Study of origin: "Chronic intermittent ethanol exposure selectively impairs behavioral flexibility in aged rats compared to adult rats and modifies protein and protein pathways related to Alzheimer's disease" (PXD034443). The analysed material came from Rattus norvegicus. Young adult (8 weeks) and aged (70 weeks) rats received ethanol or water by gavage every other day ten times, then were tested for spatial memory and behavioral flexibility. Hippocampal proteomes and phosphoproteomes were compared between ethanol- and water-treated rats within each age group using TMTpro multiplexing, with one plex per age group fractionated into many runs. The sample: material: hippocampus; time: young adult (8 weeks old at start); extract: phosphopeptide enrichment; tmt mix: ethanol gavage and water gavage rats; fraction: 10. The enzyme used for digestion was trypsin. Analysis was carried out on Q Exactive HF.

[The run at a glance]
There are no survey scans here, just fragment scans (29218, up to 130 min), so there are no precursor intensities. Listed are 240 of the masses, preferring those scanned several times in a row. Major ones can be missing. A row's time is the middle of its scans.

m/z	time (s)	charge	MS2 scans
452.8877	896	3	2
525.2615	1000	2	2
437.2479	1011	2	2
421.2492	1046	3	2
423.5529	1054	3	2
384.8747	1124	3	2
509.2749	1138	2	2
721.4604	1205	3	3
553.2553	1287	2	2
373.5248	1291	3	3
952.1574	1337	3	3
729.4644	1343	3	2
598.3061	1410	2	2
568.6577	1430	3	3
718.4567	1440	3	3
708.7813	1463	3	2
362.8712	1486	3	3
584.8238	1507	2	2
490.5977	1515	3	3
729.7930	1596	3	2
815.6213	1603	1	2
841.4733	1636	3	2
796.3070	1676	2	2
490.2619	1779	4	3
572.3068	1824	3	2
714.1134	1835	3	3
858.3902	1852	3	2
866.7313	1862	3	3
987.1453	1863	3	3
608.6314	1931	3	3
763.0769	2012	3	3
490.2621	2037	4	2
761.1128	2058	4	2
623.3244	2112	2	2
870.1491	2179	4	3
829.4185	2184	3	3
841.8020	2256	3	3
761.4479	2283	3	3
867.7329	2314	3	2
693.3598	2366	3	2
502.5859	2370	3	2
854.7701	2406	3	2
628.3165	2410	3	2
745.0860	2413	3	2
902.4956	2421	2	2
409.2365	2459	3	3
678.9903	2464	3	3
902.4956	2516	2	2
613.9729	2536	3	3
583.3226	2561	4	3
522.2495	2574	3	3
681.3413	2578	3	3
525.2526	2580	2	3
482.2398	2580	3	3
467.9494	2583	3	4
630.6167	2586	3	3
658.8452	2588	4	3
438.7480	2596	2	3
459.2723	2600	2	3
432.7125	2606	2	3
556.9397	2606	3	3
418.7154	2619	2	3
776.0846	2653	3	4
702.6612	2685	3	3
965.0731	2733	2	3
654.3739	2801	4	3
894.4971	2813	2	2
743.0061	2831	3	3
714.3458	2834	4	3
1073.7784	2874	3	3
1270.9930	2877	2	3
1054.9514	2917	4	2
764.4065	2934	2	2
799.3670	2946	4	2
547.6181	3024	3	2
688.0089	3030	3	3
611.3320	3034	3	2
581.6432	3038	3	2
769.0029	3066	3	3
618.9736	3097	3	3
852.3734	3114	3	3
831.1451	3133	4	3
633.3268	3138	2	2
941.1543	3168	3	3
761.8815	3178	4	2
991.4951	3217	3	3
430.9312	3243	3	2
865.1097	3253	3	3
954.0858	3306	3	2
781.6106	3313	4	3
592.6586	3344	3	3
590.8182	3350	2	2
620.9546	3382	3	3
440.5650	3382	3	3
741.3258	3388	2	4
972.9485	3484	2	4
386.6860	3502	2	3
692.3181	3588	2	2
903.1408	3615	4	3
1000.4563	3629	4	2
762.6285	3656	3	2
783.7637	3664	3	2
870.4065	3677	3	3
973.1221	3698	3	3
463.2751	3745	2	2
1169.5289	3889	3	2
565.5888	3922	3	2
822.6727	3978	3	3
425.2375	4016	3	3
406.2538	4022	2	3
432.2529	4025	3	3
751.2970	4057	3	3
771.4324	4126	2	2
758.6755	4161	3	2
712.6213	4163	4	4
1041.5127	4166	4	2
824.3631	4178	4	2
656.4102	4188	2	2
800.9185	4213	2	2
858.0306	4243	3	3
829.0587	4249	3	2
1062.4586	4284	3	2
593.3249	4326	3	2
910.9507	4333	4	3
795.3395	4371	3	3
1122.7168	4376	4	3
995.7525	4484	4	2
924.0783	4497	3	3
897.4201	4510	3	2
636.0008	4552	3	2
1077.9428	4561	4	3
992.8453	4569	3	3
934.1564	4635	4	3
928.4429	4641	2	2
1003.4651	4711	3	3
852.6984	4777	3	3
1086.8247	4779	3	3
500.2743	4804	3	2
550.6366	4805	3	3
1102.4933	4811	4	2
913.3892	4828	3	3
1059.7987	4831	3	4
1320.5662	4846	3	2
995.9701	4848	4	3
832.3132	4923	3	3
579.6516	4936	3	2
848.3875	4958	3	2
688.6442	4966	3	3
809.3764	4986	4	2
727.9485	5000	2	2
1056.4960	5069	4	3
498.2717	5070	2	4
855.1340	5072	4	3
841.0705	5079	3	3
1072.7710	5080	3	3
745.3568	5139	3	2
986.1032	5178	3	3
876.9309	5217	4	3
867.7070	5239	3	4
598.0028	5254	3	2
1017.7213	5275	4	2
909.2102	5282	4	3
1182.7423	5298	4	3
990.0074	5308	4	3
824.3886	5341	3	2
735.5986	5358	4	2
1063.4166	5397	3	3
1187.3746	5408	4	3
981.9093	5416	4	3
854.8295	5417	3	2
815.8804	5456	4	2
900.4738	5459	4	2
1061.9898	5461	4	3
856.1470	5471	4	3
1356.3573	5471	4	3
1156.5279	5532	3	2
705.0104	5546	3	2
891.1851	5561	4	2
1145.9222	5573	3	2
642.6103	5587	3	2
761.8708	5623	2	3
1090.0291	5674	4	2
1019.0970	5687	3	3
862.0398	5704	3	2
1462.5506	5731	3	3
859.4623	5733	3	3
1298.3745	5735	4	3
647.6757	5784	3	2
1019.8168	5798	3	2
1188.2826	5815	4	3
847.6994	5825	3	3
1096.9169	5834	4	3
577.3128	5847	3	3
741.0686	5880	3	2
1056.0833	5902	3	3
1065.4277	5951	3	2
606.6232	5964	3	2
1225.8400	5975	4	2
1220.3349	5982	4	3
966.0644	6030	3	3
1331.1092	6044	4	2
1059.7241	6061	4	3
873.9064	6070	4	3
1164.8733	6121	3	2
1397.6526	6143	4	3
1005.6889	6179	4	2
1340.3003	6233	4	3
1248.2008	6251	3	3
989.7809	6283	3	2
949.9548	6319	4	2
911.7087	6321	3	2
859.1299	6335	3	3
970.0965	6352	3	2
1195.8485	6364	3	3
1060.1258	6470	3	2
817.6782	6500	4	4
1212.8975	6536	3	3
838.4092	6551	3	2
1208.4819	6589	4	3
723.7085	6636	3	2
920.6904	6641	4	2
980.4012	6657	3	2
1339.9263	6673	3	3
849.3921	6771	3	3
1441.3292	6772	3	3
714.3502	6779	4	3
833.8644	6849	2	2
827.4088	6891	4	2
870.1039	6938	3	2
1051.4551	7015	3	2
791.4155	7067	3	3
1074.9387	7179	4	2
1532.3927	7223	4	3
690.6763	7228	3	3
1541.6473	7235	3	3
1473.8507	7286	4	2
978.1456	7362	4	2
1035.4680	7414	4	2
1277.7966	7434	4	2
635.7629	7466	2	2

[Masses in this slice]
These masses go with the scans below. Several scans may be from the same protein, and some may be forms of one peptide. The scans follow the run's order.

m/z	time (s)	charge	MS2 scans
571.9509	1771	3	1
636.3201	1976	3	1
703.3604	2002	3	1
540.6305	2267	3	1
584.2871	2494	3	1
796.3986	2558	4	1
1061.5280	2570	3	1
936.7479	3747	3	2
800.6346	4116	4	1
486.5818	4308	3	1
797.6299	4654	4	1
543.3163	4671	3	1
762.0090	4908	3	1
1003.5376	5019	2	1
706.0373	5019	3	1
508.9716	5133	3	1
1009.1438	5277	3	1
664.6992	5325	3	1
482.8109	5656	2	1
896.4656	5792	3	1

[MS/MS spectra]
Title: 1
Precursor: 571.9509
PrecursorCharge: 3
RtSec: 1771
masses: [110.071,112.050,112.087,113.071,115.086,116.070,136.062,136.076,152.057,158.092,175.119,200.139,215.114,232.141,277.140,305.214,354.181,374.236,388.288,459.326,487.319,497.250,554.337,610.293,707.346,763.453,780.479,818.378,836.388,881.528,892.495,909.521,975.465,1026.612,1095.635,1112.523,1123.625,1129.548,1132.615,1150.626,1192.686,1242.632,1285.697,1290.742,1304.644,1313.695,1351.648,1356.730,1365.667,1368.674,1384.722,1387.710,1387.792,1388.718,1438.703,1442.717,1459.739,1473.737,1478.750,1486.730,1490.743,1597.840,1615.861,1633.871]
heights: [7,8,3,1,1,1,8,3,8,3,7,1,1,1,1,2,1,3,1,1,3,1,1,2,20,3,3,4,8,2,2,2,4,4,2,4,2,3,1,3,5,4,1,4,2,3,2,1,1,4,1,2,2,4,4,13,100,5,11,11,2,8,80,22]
Call: [TMTpro]-S[Phospho]IHREPGSYAGR
Est. probability: 99%
Identified fragments: 110.071 imm(H), 112.087 imm(R-NH3), 136.076 imm(Y), 158.092 y1-NH3, 175.119 y1, 215.114 y2-NH3, 232.141 y2, 277.140 y5++, 305.214 intact tag, 354.181 y7++, 487.319 b2-H3PO4, 610.293 y6, 707.346 y7, 780.479 b4-H3PO4, 818.378 y8-H2O, 836.388 y8, 909.521 b5-H3PO4, 975.465 y9-NH3, 1112.523 y10-NH3, 1129.548 y10, 1150.626 b8-H3PO4, 1242.632 y11, 1313.695 b9-H3PO4, 1384.722 b10-H3PO4

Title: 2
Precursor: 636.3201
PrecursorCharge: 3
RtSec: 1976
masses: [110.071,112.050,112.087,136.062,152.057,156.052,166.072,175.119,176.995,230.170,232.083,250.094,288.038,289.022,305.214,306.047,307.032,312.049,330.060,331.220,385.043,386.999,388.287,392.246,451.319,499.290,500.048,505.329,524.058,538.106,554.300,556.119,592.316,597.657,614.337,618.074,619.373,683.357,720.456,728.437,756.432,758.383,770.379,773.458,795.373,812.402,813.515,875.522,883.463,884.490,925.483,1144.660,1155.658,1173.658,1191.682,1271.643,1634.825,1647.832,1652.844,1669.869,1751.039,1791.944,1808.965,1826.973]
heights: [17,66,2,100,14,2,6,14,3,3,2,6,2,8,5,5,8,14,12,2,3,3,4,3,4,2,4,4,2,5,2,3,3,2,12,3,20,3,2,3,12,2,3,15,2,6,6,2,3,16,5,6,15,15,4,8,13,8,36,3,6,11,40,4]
Call: [TMTpro]-SINHQIES[Phospho]PGERR
Est. probability: 99%
Identified fragments: 110.071 imm(H), 112.087 imm(R-NH3), 175.119 y1, 305.214 intact tag, 331.220 y2, 392.246 b1, 499.290 b6++, 505.329 b2, 614.337 y5, 619.373 b3, 683.357 y6-H3PO4, 728.437 a4, 756.432 b4, 812.402 y7-H3PO4, 884.490 b5, 925.483 y8-H3PO4

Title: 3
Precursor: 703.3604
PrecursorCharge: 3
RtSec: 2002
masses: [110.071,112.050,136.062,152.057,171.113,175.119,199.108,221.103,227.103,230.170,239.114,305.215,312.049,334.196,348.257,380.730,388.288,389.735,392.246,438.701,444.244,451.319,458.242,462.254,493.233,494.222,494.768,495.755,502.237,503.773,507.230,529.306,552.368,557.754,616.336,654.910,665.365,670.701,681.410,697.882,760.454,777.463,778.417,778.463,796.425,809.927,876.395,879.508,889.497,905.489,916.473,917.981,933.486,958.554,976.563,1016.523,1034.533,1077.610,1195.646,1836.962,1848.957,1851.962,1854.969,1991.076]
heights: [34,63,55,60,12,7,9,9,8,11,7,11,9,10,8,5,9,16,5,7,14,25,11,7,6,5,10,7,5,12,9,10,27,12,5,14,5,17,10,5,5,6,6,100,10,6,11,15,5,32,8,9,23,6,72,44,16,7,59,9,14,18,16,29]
Call: [TMTpro]-SHSPT[Phospho]HTPTPETK[TMTpro]
Est. probability: 85%
Lower-ranked matches: [TMTpro]-SHS[Phospho]PTHTPTPETK[TMTpro] - 10%
Identified fragments, taking the likeliest candidate: 110.071 imm(H), 171.113 internal TP-CO, 199.108 internal TP, 221.103 internal HT-H2O, 227.103 internal PE, 239.114 internal HT, 305.215 intact tag, 380.730 y4-H2O++, 389.735 y4++, 392.246 b1, 438.701 b5-H2O++, 451.319 y1, 507.230 b6-H2O++, 529.306 b2, 552.368 y2, 557.754 b7-H2O++, 616.336 b3, 670.701 p-H3PO4+++, 681.410 y3, 697.882 y10-H3PO4++, 760.454 y4-H2O, 778.463 y4, 796.425 b5-H3PO4, 809.927 y12-H3PO4++, 876.395 b5-H2O, 879.508 y5, 933.486 b6-H3PO4, 958.554 y6-H2O, 976.563 y6, 1034.533 b7-H3PO4, 1077.610 y7

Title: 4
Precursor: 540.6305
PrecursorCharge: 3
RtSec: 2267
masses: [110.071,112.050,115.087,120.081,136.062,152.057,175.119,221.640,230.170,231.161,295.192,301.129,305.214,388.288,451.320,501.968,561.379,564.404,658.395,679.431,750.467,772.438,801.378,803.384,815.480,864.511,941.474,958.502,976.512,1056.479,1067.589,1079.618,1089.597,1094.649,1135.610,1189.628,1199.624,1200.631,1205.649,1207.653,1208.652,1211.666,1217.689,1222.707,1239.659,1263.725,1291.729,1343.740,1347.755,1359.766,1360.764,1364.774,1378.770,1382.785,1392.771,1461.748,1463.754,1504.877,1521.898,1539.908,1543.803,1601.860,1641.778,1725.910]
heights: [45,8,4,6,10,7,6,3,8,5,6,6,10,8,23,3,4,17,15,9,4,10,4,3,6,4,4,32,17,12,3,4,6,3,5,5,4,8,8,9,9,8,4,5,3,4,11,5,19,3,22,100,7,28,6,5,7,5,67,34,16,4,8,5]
Call: [TMTpro]-RQS[Phospho]NADIK[TMTpro]
Est. probability: 99%
Identified fragments: 231.161 b1++, 295.192 b2++, 305.214 intact tag, 451.320 y1, 561.379 a2, 564.404 y2, 658.395 b3-H3PO4, 679.431 y3, 750.467 y4, 772.438 b4-H3PO4, 864.511 y5, 958.502 b6-H3PO4, 1056.479 b6

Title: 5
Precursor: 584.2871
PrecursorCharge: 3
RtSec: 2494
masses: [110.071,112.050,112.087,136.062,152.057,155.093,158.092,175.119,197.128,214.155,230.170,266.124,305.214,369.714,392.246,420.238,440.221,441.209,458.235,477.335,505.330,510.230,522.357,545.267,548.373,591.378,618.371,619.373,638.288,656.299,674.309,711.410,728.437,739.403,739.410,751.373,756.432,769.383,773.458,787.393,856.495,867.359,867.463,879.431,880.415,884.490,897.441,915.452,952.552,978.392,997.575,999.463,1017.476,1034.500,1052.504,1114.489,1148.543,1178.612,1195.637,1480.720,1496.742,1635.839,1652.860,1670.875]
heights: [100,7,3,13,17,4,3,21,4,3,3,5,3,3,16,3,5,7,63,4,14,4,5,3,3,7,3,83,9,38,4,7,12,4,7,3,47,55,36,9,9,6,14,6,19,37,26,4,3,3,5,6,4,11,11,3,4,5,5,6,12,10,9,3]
Relative to scan 2, this peptide measures about 156.10 Da lighter. Recurring here: scan 2's b1, b2, b3, b4, b5 and y1. Moved by the same mass: that scan's y5 to 458.235 (y4 here).
Call: [TMTpro]-SINHQIES[Phospho]PGER
Est. probability: 99%
Identified fragments: 110.071 imm(H), 112.087 imm(R-NH3), 158.092 y1-NH3, 175.119 y1, 266.124 internal HQ, 305.214 intact tag, 369.714 b4-H2O++, 392.246 b1, 440.221 y4-H2O, 441.209 y4-NH3, 458.235 y4, 477.335 a2, 505.330 b2, 591.378 a3, 619.373 b3, 656.299 y6-H3PO4, 728.437 a4, 739.403 b4-NH3, 756.432 b4, 769.383 y7-H3PO4, 856.495 a5, 867.359 y7, 867.463 b5-NH3, 884.490 b5, 897.441 y8-H3PO4, 978.392 y8-NH3, 997.575 b6, 1034.500 y9-H3PO4, 1148.543 y10-H3PO4, 1195.637 b8-H3PO4

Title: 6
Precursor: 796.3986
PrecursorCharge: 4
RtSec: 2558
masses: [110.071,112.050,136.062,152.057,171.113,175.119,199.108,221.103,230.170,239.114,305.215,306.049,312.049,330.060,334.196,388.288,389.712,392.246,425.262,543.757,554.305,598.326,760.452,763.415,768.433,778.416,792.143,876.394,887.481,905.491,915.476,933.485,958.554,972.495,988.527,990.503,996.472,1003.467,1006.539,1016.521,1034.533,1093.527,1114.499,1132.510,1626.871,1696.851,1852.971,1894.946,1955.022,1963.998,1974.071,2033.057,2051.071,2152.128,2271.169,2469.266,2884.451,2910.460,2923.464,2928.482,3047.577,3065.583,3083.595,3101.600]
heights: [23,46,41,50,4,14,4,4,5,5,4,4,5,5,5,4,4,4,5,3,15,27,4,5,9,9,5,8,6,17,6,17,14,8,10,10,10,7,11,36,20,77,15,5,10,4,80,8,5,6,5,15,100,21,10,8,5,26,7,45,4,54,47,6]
Relative to scan 3, the neutral mass is about 1074.51 Da heavier. Shared peaks include that scan's b1. Shifted by that mass: that scan's y2 to 1626.871 (y11 here), y4 to 1852.971 (y13 here), y6 to 2051.071 (y15 here), y7 to 2152.128 (y16 here).
Call: [TMTpro]-SHS[Phospho]PTHTPTPETK[TMTpro]PPTEDELHR
Est. probability: 95%
Identified fragments: 110.071 imm(H), 171.113 internal PT-CO, 175.119 y1, 199.108 internal PT, 221.103 internal TH-H2O, 239.114 internal TH, 305.215 intact tag, 392.246 b1, 425.262 y3, 554.305 y4, 598.326 b3-H3PO4, 760.452 internal PETK[TMTpro], 763.415 y10++, 792.143 p-NH3++++, 876.394 b5-H2O, 933.485 b6-H3PO4, 958.554 internal PTPETK[TMTpro], 996.472 y8, 1034.533 b7-H3PO4, 1093.527 y9, 1114.499 b7-H2O, 1132.510 b7, 1626.871 y11, 1852.971 y13, 2033.057 y15-H2O, 2051.071 y15, 2152.128 y16, 2271.169 y17-H2O, 2469.266 y19-H2O

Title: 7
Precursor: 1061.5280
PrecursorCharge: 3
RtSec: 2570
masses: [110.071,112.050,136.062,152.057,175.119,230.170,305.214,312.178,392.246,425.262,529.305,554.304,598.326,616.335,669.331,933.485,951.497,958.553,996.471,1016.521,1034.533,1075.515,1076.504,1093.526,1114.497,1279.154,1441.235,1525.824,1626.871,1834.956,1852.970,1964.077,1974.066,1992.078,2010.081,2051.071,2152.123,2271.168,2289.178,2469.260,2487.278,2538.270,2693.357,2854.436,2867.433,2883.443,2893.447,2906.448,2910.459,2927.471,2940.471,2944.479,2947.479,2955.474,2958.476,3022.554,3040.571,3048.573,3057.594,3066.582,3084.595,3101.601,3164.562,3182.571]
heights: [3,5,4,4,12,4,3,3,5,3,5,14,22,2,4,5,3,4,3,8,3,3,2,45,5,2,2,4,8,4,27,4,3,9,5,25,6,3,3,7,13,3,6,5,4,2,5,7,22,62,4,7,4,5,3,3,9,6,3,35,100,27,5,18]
Same neutral mass as scan 6, in a different charge state and at about the same time. Shared peaks include scan 6's y3, y4, y8, y9, y11, y13, y15 and y16.
Call: [TMTpro]-SHS[Phospho]PTHTPTPETK[TMTpro]PPTEDELHR
Est. probability: 85%
Lower-ranked matches: [TMTpro]-SHSPT[Phospho]HTPTPETK[TMTpro]PPTEDELHR - 10%; [TMTpro]-SHSPTHT[Phospho]PTPETK[TMTpro]PPTEDELHR - 5%
Identified fragments, taking the likeliest candidate: 110.071 imm(H), 175.119 y1, 305.214 intact tag, 312.178 y2, 392.246 b1, 425.262 y3, 529.305 b2, 554.304 y4, 598.326 b3-H3PO4, 669.331 y5, 933.485 b6-H3PO4, 958.553 internal PTPETK[TMTpro], 996.471 y8, 1034.533 b7-H3PO4, 1075.515 y9-H2O, 1076.504 y9-NH3, 1093.526 y9, 1114.497 b7-H2O, 1525.824 y10, 1626.871 y11, 1834.956 y13-H2O, 1852.970 y13, 1992.078 b13-H3PO4, 2051.071 y15, 2152.123 y16, 2271.168 y17-H2O, 2289.178 y17, 2469.260 y19-H2O, 2487.278 y19, 2693.357 y21-H3PO4, 3182.571 p

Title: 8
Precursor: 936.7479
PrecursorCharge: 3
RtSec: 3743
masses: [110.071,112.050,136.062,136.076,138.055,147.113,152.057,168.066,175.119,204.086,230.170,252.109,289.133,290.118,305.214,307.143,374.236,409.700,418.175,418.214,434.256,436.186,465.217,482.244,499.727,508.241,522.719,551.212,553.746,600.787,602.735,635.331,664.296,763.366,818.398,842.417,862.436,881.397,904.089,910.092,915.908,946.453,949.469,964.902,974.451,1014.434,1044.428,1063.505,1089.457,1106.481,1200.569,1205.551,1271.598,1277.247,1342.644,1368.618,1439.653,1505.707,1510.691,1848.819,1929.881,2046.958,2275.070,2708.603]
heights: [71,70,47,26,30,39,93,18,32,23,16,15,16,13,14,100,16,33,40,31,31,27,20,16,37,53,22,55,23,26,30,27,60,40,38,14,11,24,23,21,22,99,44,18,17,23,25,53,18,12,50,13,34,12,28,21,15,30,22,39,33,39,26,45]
Call: [TMTpro]-HIDSSPY[Phospho]SPAY[Phospho]LSPPPESGWR at M+1
Est. probability: 5%
Lower-ranked matches: [TMTpro]-HIDSS[Phospho]PYS[Phospho]PAYLSPPPESGWR at M+1 - 5%; [TMTpro]-HIDSS[Phospho]PYSPAYLS[Phospho]PPPESGWR at M+1 - 5%; [TMTpro]-HIDSS[Phospho]PYSPAYLSPPPES[Phospho]GWR at M+1 - 5%
Identified fragments, taking the likeliest candidate: 110.071 imm(H), 136.076 imm(Y), 175.119 y1, 305.214 intact tag, 418.214 y3, 1368.618 b9, 1439.653 b10

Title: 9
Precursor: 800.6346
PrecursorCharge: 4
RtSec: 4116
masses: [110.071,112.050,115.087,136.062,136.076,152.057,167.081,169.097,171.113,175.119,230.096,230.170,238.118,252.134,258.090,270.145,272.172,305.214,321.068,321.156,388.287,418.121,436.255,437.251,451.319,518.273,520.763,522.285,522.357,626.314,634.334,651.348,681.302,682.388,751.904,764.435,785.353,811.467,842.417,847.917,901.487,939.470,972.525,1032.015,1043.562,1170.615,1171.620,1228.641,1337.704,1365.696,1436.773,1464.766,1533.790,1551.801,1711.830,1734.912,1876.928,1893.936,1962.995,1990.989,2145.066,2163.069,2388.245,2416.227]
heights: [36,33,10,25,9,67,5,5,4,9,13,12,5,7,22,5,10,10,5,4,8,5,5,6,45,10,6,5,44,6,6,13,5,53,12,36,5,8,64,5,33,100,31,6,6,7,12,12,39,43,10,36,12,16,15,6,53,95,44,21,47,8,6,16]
Call: [TMTpro]-MTNLHAAQGHVSC[Carbamidomethyl]LS[Phospho]PATPC[Carbamidomethyl]C[Carbamidomethyl]AK[TMTpro]
Est. probability: 80%
Lower-ranked matches: [TMTpro]-MTNLHAAQGHVSC[Carbamidomethyl]LSPAT[Phospho]PC[Carbamidomethyl]C[Carbamidomethyl]AK[TMTpro] - 15%
Identified fragments, taking the likeliest candidate: 110.071 imm(H), 169.097 internal PA, 230.096 internal PC[Carbamidomethyl]-CO, 252.134 internal PAT-H2O, 258.090 internal PC[Carbamidomethyl], 270.145 internal PAT, 305.214 intact tag, 321.068 internal C[Carbamidomethyl]C[Carbamidomethyl], 418.121 internal PC[Carbamidomethyl]C[Carbamidomethyl], 436.255 b1, 451.319 y1, 520.763 y6++, 522.285 b7++, 522.357 y2, 651.348 b3, 682.388 y3, 764.435 b4, 842.417 y4, 901.487 b5, 939.470 y5, 972.525 b6, 1043.562 b7, 1171.620 b8, 1228.641 b9, 1337.704 a10, 1365.696 b10, 1436.773 a11, 1464.766 b11, 1533.790 b12-H2O, 1551.801 b12, 1711.830 b13, 1893.936 b15-H3PO4, 1990.989 b16-H3PO4, 2163.069 b18-H3PO4

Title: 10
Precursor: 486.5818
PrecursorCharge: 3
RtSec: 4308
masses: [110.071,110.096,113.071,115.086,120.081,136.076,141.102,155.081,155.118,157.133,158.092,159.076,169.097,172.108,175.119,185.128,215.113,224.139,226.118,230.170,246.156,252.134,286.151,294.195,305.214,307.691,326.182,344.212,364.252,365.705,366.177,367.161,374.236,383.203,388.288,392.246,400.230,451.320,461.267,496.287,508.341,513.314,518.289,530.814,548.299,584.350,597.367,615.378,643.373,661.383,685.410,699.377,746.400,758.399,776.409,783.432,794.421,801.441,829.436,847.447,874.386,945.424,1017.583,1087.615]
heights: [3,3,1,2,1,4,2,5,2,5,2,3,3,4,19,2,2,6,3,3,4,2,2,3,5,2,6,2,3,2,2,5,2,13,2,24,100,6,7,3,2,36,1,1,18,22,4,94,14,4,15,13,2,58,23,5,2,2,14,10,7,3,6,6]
Call: [TMTpro]-SS[Phospho]SLDALGPAR
Est. probability: 60%
Lower-ranked matches: [TMTpro]-SSS[Phospho]LDALGPAR - 40%
Identified fragments, taking the likeliest candidate: 141.102 internal PA-CO, 155.081 internal GP, 157.133 internal AL-CO, 158.092 y1-NH3, 169.097 internal PA, 172.108 y3++, 175.119 y1, 185.128 internal AL, 226.118 internal GPA, 246.156 y2, 305.214 intact tag, 326.182 y3-NH3, 364.252 a1, 383.203 y4-NH3, 392.246 b1, 400.230 y4, 461.267 b2-H3PO4, 496.287 y5-NH3, 513.314 y5, 548.299 b3-H3PO4, 584.350 y6, 661.383 b4-H3PO4, 699.377 y7, 776.409 b5-H3PO4, 847.447 b6-H3PO4, 874.386 b5, 945.424 b6

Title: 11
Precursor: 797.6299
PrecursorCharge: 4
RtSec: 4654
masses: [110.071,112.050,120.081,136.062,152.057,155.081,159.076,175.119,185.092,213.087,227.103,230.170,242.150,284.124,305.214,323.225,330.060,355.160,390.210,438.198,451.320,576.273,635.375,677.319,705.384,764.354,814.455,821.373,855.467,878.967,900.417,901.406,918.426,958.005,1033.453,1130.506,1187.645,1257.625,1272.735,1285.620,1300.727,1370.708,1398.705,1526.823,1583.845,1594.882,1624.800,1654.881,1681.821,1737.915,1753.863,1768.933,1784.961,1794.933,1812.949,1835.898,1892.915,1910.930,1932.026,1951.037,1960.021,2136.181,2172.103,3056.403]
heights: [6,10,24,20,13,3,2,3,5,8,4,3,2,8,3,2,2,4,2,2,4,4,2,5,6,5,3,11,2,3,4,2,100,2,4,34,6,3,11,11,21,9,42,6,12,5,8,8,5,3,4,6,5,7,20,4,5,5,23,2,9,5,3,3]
Call: [TMTpro]-REDSRGS[Phospho]LIPEGATGFPDPGSTGENTR
Est. probability: 55%
Lower-ranked matches: [TMTpro]-REDS[Phospho]RGSLIPEGATGFPDPGSTGENTR - 45%
Identified fragments, taking the likeliest candidate: 120.081 imm(F), 155.081 internal PG, 159.076 internal TG, 175.119 y1, 185.092 internal PD-CO, 213.087 internal PD, 227.103 internal PE, 284.124 internal PEG, 305.214 intact tag, 355.160 internal PEGA, 390.210 y3, 576.273 y5, 677.319 y6, 705.384 b3, 764.354 y7, 821.373 y8, 900.417 y9-H2O, 901.406 y9-NH3, 918.426 y9, 1033.453 y10, 1130.506 y11, 1187.645 b8-H3PO4, 1257.625 b22-H3PO4++, 1285.620 b8, 1300.727 b9-H3PO4, 1370.708 a9, 1398.705 b9, 1526.823 b11-H3PO4, 1583.845 b12-H3PO4, 1624.800 b11, 1654.881 b13-H3PO4, 1681.821 b12, 1812.949 b15-H3PO4, 1835.898 b14-H2O, 1892.915 b15-H2O, 1910.930 b15, 1960.021 b16-H3PO4, 2172.103 b18-H3PO4

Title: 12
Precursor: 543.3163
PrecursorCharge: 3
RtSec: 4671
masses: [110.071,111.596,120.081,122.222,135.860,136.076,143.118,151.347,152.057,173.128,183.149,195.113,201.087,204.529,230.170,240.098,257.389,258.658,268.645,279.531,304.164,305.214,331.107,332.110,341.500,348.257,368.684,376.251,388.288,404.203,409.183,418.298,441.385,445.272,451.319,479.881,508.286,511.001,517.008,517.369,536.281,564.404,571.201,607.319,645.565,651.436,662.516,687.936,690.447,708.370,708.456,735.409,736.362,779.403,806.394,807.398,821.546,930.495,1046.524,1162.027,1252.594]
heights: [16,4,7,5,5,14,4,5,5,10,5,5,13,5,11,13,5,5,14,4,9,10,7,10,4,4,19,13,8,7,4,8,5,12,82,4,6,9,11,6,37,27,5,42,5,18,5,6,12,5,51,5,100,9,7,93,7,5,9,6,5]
Call: [TMTpro]-AC[Carbamidomethyl]AEALGSLK[TMTpro]
Est. probability: 99%
Identified fragments: 201.087 internal AE, 305.214 intact tag, 348.257 a1, 376.251 b1, 451.319 y1, 508.286 a2, 536.281 b2, 564.404 y2, 607.319 b3, 651.436 y3, 690.447 y4-H2O, 708.370 a4, 708.456 y4, 736.362 b4, 779.403 a5, 807.398 b5, 821.546 y5, 1046.524 b8-H2O

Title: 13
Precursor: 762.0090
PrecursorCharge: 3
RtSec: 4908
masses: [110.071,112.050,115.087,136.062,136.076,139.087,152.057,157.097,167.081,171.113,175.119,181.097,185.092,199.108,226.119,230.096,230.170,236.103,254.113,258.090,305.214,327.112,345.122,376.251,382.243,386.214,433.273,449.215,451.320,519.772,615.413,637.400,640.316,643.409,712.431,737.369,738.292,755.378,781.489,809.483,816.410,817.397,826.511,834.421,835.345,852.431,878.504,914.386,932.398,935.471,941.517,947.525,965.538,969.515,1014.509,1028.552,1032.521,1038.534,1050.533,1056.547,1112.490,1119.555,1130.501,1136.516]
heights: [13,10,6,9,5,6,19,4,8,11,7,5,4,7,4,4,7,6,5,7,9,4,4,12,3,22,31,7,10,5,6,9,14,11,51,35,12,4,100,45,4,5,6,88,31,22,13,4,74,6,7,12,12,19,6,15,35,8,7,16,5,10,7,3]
Call: [TMTpro]-AGPLS[Phospho]PC[Carbamidomethyl]SPTPPGQS[Phospho]PNR
Est. probability: 99%
Identified fragments: 157.097 internal SP-CO, 167.081 internal SP-H2O, 171.113 internal PT-CO, 175.119 y1, 181.097 internal PT-H2O, 185.092 internal SP, 199.108 internal PT, 230.096 internal PC[Carbamidomethyl]-CO, 258.090 internal PC[Carbamidomethyl], 305.214 intact tag, 327.112 internal PC[Carbamidomethyl]S-H2O, 345.122 internal PC[Carbamidomethyl]S, 376.251 b1, 386.214 y3, 433.273 b2, 615.413 a4, 640.316 y6-H3PO4, 643.409 b4, 712.431 b5-H3PO4, 737.369 y7-H3PO4, 738.292 y6, 809.483 b6-H3PO4, 834.421 y8-H3PO4, 835.345 y7, 914.386 y8-H2O, 932.398 y8, 935.471 y9-H3PO4, 969.515 b7-H3PO4, 1032.521 y10-H3PO4, 1056.547 b8-H3PO4, 1112.490 y10-H2O, 1119.555 y11-H3PO4, 1130.501 y10, 1136.516 b8-H2O

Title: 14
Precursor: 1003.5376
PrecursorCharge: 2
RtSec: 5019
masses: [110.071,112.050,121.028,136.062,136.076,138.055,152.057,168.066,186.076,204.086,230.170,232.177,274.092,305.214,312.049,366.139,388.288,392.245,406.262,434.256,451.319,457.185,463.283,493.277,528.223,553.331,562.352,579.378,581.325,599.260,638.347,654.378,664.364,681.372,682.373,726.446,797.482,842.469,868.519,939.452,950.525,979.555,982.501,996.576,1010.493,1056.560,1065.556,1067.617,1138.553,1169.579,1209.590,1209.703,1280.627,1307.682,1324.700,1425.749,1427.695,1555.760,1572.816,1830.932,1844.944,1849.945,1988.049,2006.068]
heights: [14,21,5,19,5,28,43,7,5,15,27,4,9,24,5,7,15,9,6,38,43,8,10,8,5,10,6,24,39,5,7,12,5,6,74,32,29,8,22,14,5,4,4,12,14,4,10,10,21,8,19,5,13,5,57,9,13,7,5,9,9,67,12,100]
Call: [TMTpro]-EFTPC[Carbamidomethyl]AQAAFQK[TMTpro]
Est. probability: 99%
Identified fragments: 305.214 intact tag, 406.262 a1, 434.256 b1, 451.319 y1, 457.185 internal PC[Carbamidomethyl]AQ, 528.223 internal PC[Carbamidomethyl]AQA, 553.331 a2, 562.352 y2-NH3, 579.378 y2, 581.325 b2, 599.260 internal PC[Carbamidomethyl]AQAA, 654.378 a3, 664.364 b3-H2O, 682.373 b3, 726.446 y3, 797.482 y4, 868.519 y5, 939.452 b5, 979.555 y6-NH3, 982.501 a6, 996.576 y6, 1010.493 b6, 1067.617 y7, 1138.553 b7, 1209.590 b8, 1280.627 b9, 1307.682 y9-NH3, 1324.700 y9, 1425.749 y10, 1427.695 b10, 1555.760 b11, 1572.816 y11, 2006.068 p

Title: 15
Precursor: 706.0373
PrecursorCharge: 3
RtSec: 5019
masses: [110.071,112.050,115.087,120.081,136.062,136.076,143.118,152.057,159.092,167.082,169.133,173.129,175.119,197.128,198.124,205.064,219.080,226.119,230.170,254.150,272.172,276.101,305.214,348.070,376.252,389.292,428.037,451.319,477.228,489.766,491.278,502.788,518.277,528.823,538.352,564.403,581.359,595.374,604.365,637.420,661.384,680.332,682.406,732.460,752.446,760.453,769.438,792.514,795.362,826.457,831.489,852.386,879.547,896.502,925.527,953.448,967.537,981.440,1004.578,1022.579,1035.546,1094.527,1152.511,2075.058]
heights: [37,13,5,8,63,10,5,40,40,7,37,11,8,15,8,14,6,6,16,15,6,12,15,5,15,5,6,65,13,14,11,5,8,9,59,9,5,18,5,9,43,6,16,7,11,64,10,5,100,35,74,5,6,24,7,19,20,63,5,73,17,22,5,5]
Call: [TMTpro]-AC[Carbamidomethyl]GSDWIPVGSSGSK[TMTpro]
Est. probability: 99%
Identified fragments: 159.092 imm(W), 169.133 internal PV-CO, 197.128 internal PV, 254.150 internal PVG, 305.214 intact tag, 376.252 b1, 451.319 y1, 502.788 y8-H2O++, 518.277 b2-H2O, 538.352 y2, 595.374 y3, 680.332 b4, 682.406 y4, 769.438 y5, 795.362 b5, 826.457 y6, 925.527 y7, 953.448 a6, 981.440 b6, 1004.578 y8-H2O, 1022.579 y8, 1094.527 b7

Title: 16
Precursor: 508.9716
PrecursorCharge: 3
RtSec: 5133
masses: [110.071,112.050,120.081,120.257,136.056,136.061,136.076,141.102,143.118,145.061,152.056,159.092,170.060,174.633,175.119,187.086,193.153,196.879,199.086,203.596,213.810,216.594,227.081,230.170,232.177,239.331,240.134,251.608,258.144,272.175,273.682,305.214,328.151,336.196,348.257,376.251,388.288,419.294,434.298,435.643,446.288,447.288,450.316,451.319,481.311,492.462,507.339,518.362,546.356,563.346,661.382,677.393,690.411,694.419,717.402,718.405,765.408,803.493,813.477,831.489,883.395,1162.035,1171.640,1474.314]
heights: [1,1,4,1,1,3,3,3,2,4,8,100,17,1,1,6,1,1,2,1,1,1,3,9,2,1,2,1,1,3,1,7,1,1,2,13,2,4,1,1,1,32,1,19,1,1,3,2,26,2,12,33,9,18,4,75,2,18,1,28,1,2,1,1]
Call: [TMTpro]-AAVN[Deamidated]GLWGK[TMTpro]
Est. probability: 99%
Identified fragments: 159.092 imm(W), 305.214 intact tag, 348.257 a1, 376.251 b1, 419.294 a2, 447.288 b2, 451.319 y1, 518.362 a3, 546.356 b3, 661.382 b4, 677.393 y3-NH3, 690.411 a5, 694.419 y3, 718.405 b5, 803.493 a6, 813.477 b6-H2O, 831.489 b6

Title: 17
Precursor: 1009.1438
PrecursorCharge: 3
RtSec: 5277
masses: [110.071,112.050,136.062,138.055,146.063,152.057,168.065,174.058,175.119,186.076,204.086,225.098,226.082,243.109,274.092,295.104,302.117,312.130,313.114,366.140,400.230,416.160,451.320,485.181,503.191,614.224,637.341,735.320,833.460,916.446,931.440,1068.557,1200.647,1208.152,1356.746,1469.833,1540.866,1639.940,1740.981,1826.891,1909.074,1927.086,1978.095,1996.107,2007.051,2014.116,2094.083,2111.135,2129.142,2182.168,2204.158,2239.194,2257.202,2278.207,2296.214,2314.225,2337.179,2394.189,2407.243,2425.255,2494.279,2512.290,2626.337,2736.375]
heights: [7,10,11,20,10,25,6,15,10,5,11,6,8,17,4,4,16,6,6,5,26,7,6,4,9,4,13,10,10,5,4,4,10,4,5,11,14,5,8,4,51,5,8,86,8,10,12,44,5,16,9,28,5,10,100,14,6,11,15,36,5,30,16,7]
Call: [Acetyl]-MQNSEGGADSPATVALRPAAQPVPAS[Phospho]PQR
Est. probability: 99%
Identified fragments: 146.063 a1, 174.058 b1, 175.119 y1, 243.109 internal QN, 302.117 b2, 400.230 y3, 416.160 b3, 485.181 b4-H2O, 503.191 b4, 614.224 b5-H2O, 637.341 y6-H3PO4, 735.320 y6, 833.460 y8-H3PO4, 931.440 y8, 1200.647 y12-H3PO4, 1356.746 y13-H3PO4, 1469.833 y14-H3PO4, 1540.866 y15-H3PO4, 1639.940 y16-H3PO4, 1740.981 y17-H3PO4, 1909.074 y19-H3PO4, 1996.107 y20-H3PO4, 2007.051 y19, 2094.083 y20, 2111.135 y21-H3PO4, 2182.168 y22-H3PO4, 2239.194 y23-H3PO4, 2296.214 y24-H3PO4, 2337.179 y23, 2394.189 y24, 2425.255 y25-H3PO4, 2512.290 y26-H3PO4, 2626.337 y27-H3PO4

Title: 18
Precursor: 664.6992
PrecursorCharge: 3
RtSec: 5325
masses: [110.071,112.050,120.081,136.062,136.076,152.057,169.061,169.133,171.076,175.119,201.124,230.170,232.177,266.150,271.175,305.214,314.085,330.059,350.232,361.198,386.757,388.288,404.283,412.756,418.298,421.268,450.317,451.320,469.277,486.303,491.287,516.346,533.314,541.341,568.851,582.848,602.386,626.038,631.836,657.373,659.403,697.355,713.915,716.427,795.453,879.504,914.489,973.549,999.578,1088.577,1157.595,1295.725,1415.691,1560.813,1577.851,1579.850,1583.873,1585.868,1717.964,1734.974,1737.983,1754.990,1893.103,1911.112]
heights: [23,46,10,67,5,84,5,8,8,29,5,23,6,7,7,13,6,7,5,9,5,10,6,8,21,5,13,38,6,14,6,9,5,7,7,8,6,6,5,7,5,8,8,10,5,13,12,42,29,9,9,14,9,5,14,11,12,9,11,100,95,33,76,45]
Call: [TMTpro]-K[TMTpro]S[Phospho]DSGVMLPTLR
Est. probability: 90%
Identified fragments: 175.119 y1, 271.175 y2-NH3, 305.214 intact tag, 469.277 y4-NH3, 486.303 y4, 533.314 b5-H3PO4++, 582.848 b6-H3PO4++, 631.836 b6++, 697.355 b7++, 973.549 y9, 1088.577 y10, 1157.595 y11-H3PO4, 1295.725 b7-H3PO4

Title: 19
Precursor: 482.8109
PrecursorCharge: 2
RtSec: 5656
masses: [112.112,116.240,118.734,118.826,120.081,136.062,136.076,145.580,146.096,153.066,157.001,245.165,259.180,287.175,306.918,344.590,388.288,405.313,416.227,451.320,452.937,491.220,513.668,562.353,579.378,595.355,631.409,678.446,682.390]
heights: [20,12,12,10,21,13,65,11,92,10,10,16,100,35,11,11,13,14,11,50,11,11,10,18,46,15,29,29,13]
Call: unidentified

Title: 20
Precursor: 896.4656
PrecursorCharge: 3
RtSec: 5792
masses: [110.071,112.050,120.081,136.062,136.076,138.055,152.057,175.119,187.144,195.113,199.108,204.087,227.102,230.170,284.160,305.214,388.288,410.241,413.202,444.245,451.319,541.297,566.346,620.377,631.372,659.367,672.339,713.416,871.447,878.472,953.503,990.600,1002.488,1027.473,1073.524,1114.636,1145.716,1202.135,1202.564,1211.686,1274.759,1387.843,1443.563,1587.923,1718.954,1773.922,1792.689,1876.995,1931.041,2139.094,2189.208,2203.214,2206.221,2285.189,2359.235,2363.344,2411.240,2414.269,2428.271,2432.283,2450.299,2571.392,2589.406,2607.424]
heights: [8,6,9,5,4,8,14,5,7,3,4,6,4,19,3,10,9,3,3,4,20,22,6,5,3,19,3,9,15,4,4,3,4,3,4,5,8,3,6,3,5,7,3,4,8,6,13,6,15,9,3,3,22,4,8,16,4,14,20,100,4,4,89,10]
Call: [Acetyl]-S[Phospho]DK[TMTpro]PDMAEIEK[TMTpro]FDK[TMTpro]
Est. probability: 99%
Identified fragments: 120.081 imm(F), 305.214 intact tag, 451.319 y1, 566.346 y2, 659.367 b3-H3PO4, 713.416 y3, 871.447 b5-H3PO4, 1002.488 b6-H3PO4, 1073.524 b7-H3PO4, 1145.716 y4, 1202.564 b8-H3PO4, 1274.759 y5, 1387.843 y6, 1587.923 y8, 1718.954 y9, 1876.995 b11-H3PO4, 1931.041 y11, 2139.094 b13-H3PO4, 2363.344 y12

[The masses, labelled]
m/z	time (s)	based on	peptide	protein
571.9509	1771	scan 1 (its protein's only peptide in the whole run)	[TMTpro]-S[Phospho]IHREPGSYAGR	Htr2a (rests on one peptide)
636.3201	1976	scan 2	[TMTpro]-SINHQIES[Phospho]PGERR	Limch1
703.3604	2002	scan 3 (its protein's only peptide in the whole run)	[TMTpro]-SHSPT[Phospho]HTPTPETK[TMTpro] (site uncertain)	Rgs7 (rests on one peptide)
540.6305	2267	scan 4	[TMTpro]-RQS[Phospho]NADIK[TMTpro]	Dock11
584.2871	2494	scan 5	[TMTpro]-SINHQIES[Phospho]PGER	Limch1
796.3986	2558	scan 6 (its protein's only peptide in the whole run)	[TMTpro]-SHS[Phospho]PTHTPTPETK[TMTpro]PPTEDELHR	Rgs7 (rests on one peptide)
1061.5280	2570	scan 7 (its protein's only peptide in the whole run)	[TMTpro]-SHS[Phospho]PTHTPTPETK[TMTpro]PPTEDELHR (site uncertain)	Rgs7 (rests on one peptide)
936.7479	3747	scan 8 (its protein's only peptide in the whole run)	[TMTpro]-HIDSSPY[Phospho]SPAY[Phospho]LSPPPESGWR at M+1 (only a guess)	Crtc2, if the peptide is right (rests on one peptide)
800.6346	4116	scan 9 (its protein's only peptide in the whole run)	[TMTpro]-MTNLHAAQGHVSC[Carbamidomethyl]LS[Phospho]PATPC[Carbamidomethyl]C[Carbamidomethyl]AK[TMTpro] (site uncertain)	Adgra1 (rests on one peptide)
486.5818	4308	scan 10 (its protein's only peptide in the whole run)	[TMTpro]-SS[Phospho]SLDALGPAR (site uncertain)	C19h1orf198 (rests on one peptide)
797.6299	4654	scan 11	[TMTpro]-REDSRGS[Phospho]LIPEGATGFPDPGSTGENTR (site uncertain)	Dock11
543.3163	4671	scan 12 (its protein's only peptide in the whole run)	[TMTpro]-AC[Carbamidomethyl]AEALGSLK[TMTpro]	Znrd2 (rests on one peptide)
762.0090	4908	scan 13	[TMTpro]-AGPLS[Phospho]PC[Carbamidomethyl]SPTPPGQS[Phospho]PNR	Limch1
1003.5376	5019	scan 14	[TMTpro]-EFTPC[Carbamidomethyl]AQAAFQK[TMTpro]	Hbb (or a close relative)
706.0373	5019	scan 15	[TMTpro]-AC[Carbamidomethyl]GSDWIPVGSSGSK[TMTpro]	Ncdn
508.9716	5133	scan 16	[TMTpro]-AAVN[Deamidated]GLWGK[TMTpro]	Hbb (or a close relative)
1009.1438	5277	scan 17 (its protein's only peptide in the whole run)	[Acetyl]-MQNSEGGADSPATVALRPAAQPVPAS[Phospho]PQR	Rfx2 (rests on one peptide)
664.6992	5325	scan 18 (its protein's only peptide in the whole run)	[TMTpro]-K[TMTpro]S[Phospho]DSGVMLPTLR	Dennd5b (rests on one peptide)
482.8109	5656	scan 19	no label	-
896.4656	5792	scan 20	[Acetyl]-S[Phospho]DK[TMTpro]PDMAEIEK[TMTpro]FDK[TMTpro]	Tmsb4x

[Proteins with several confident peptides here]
- Scans 2, 5 and 13: 3 peptides of LIM and calponin homology domains 1 (Limch1, A0A8I5XVC5). These scans cover residues 1441-1453 and 1463-1480 of its 1561 residues.
- Scans 3, 6 and 7: 2 peptides of Regulator of G-protein signaling 7 (Rgs7, P49803). These scans cover residues 239-260 of its 477 residues.
- Scans 4 and 11: 2 peptides of Dedicator of cytokinesis 11 (Dock11, A0A0G2JV16). These scans cover residues 795-802 and 1247-1273 of its 2086 residues.
- Scans 14 and 16: 2 peptides of Hemoglobin subunit beta-1 (Hbb, P02091). These scans cover residues 10-18 and 122-133 of its 147 residues. 1 of the peptides could also come from a close relative.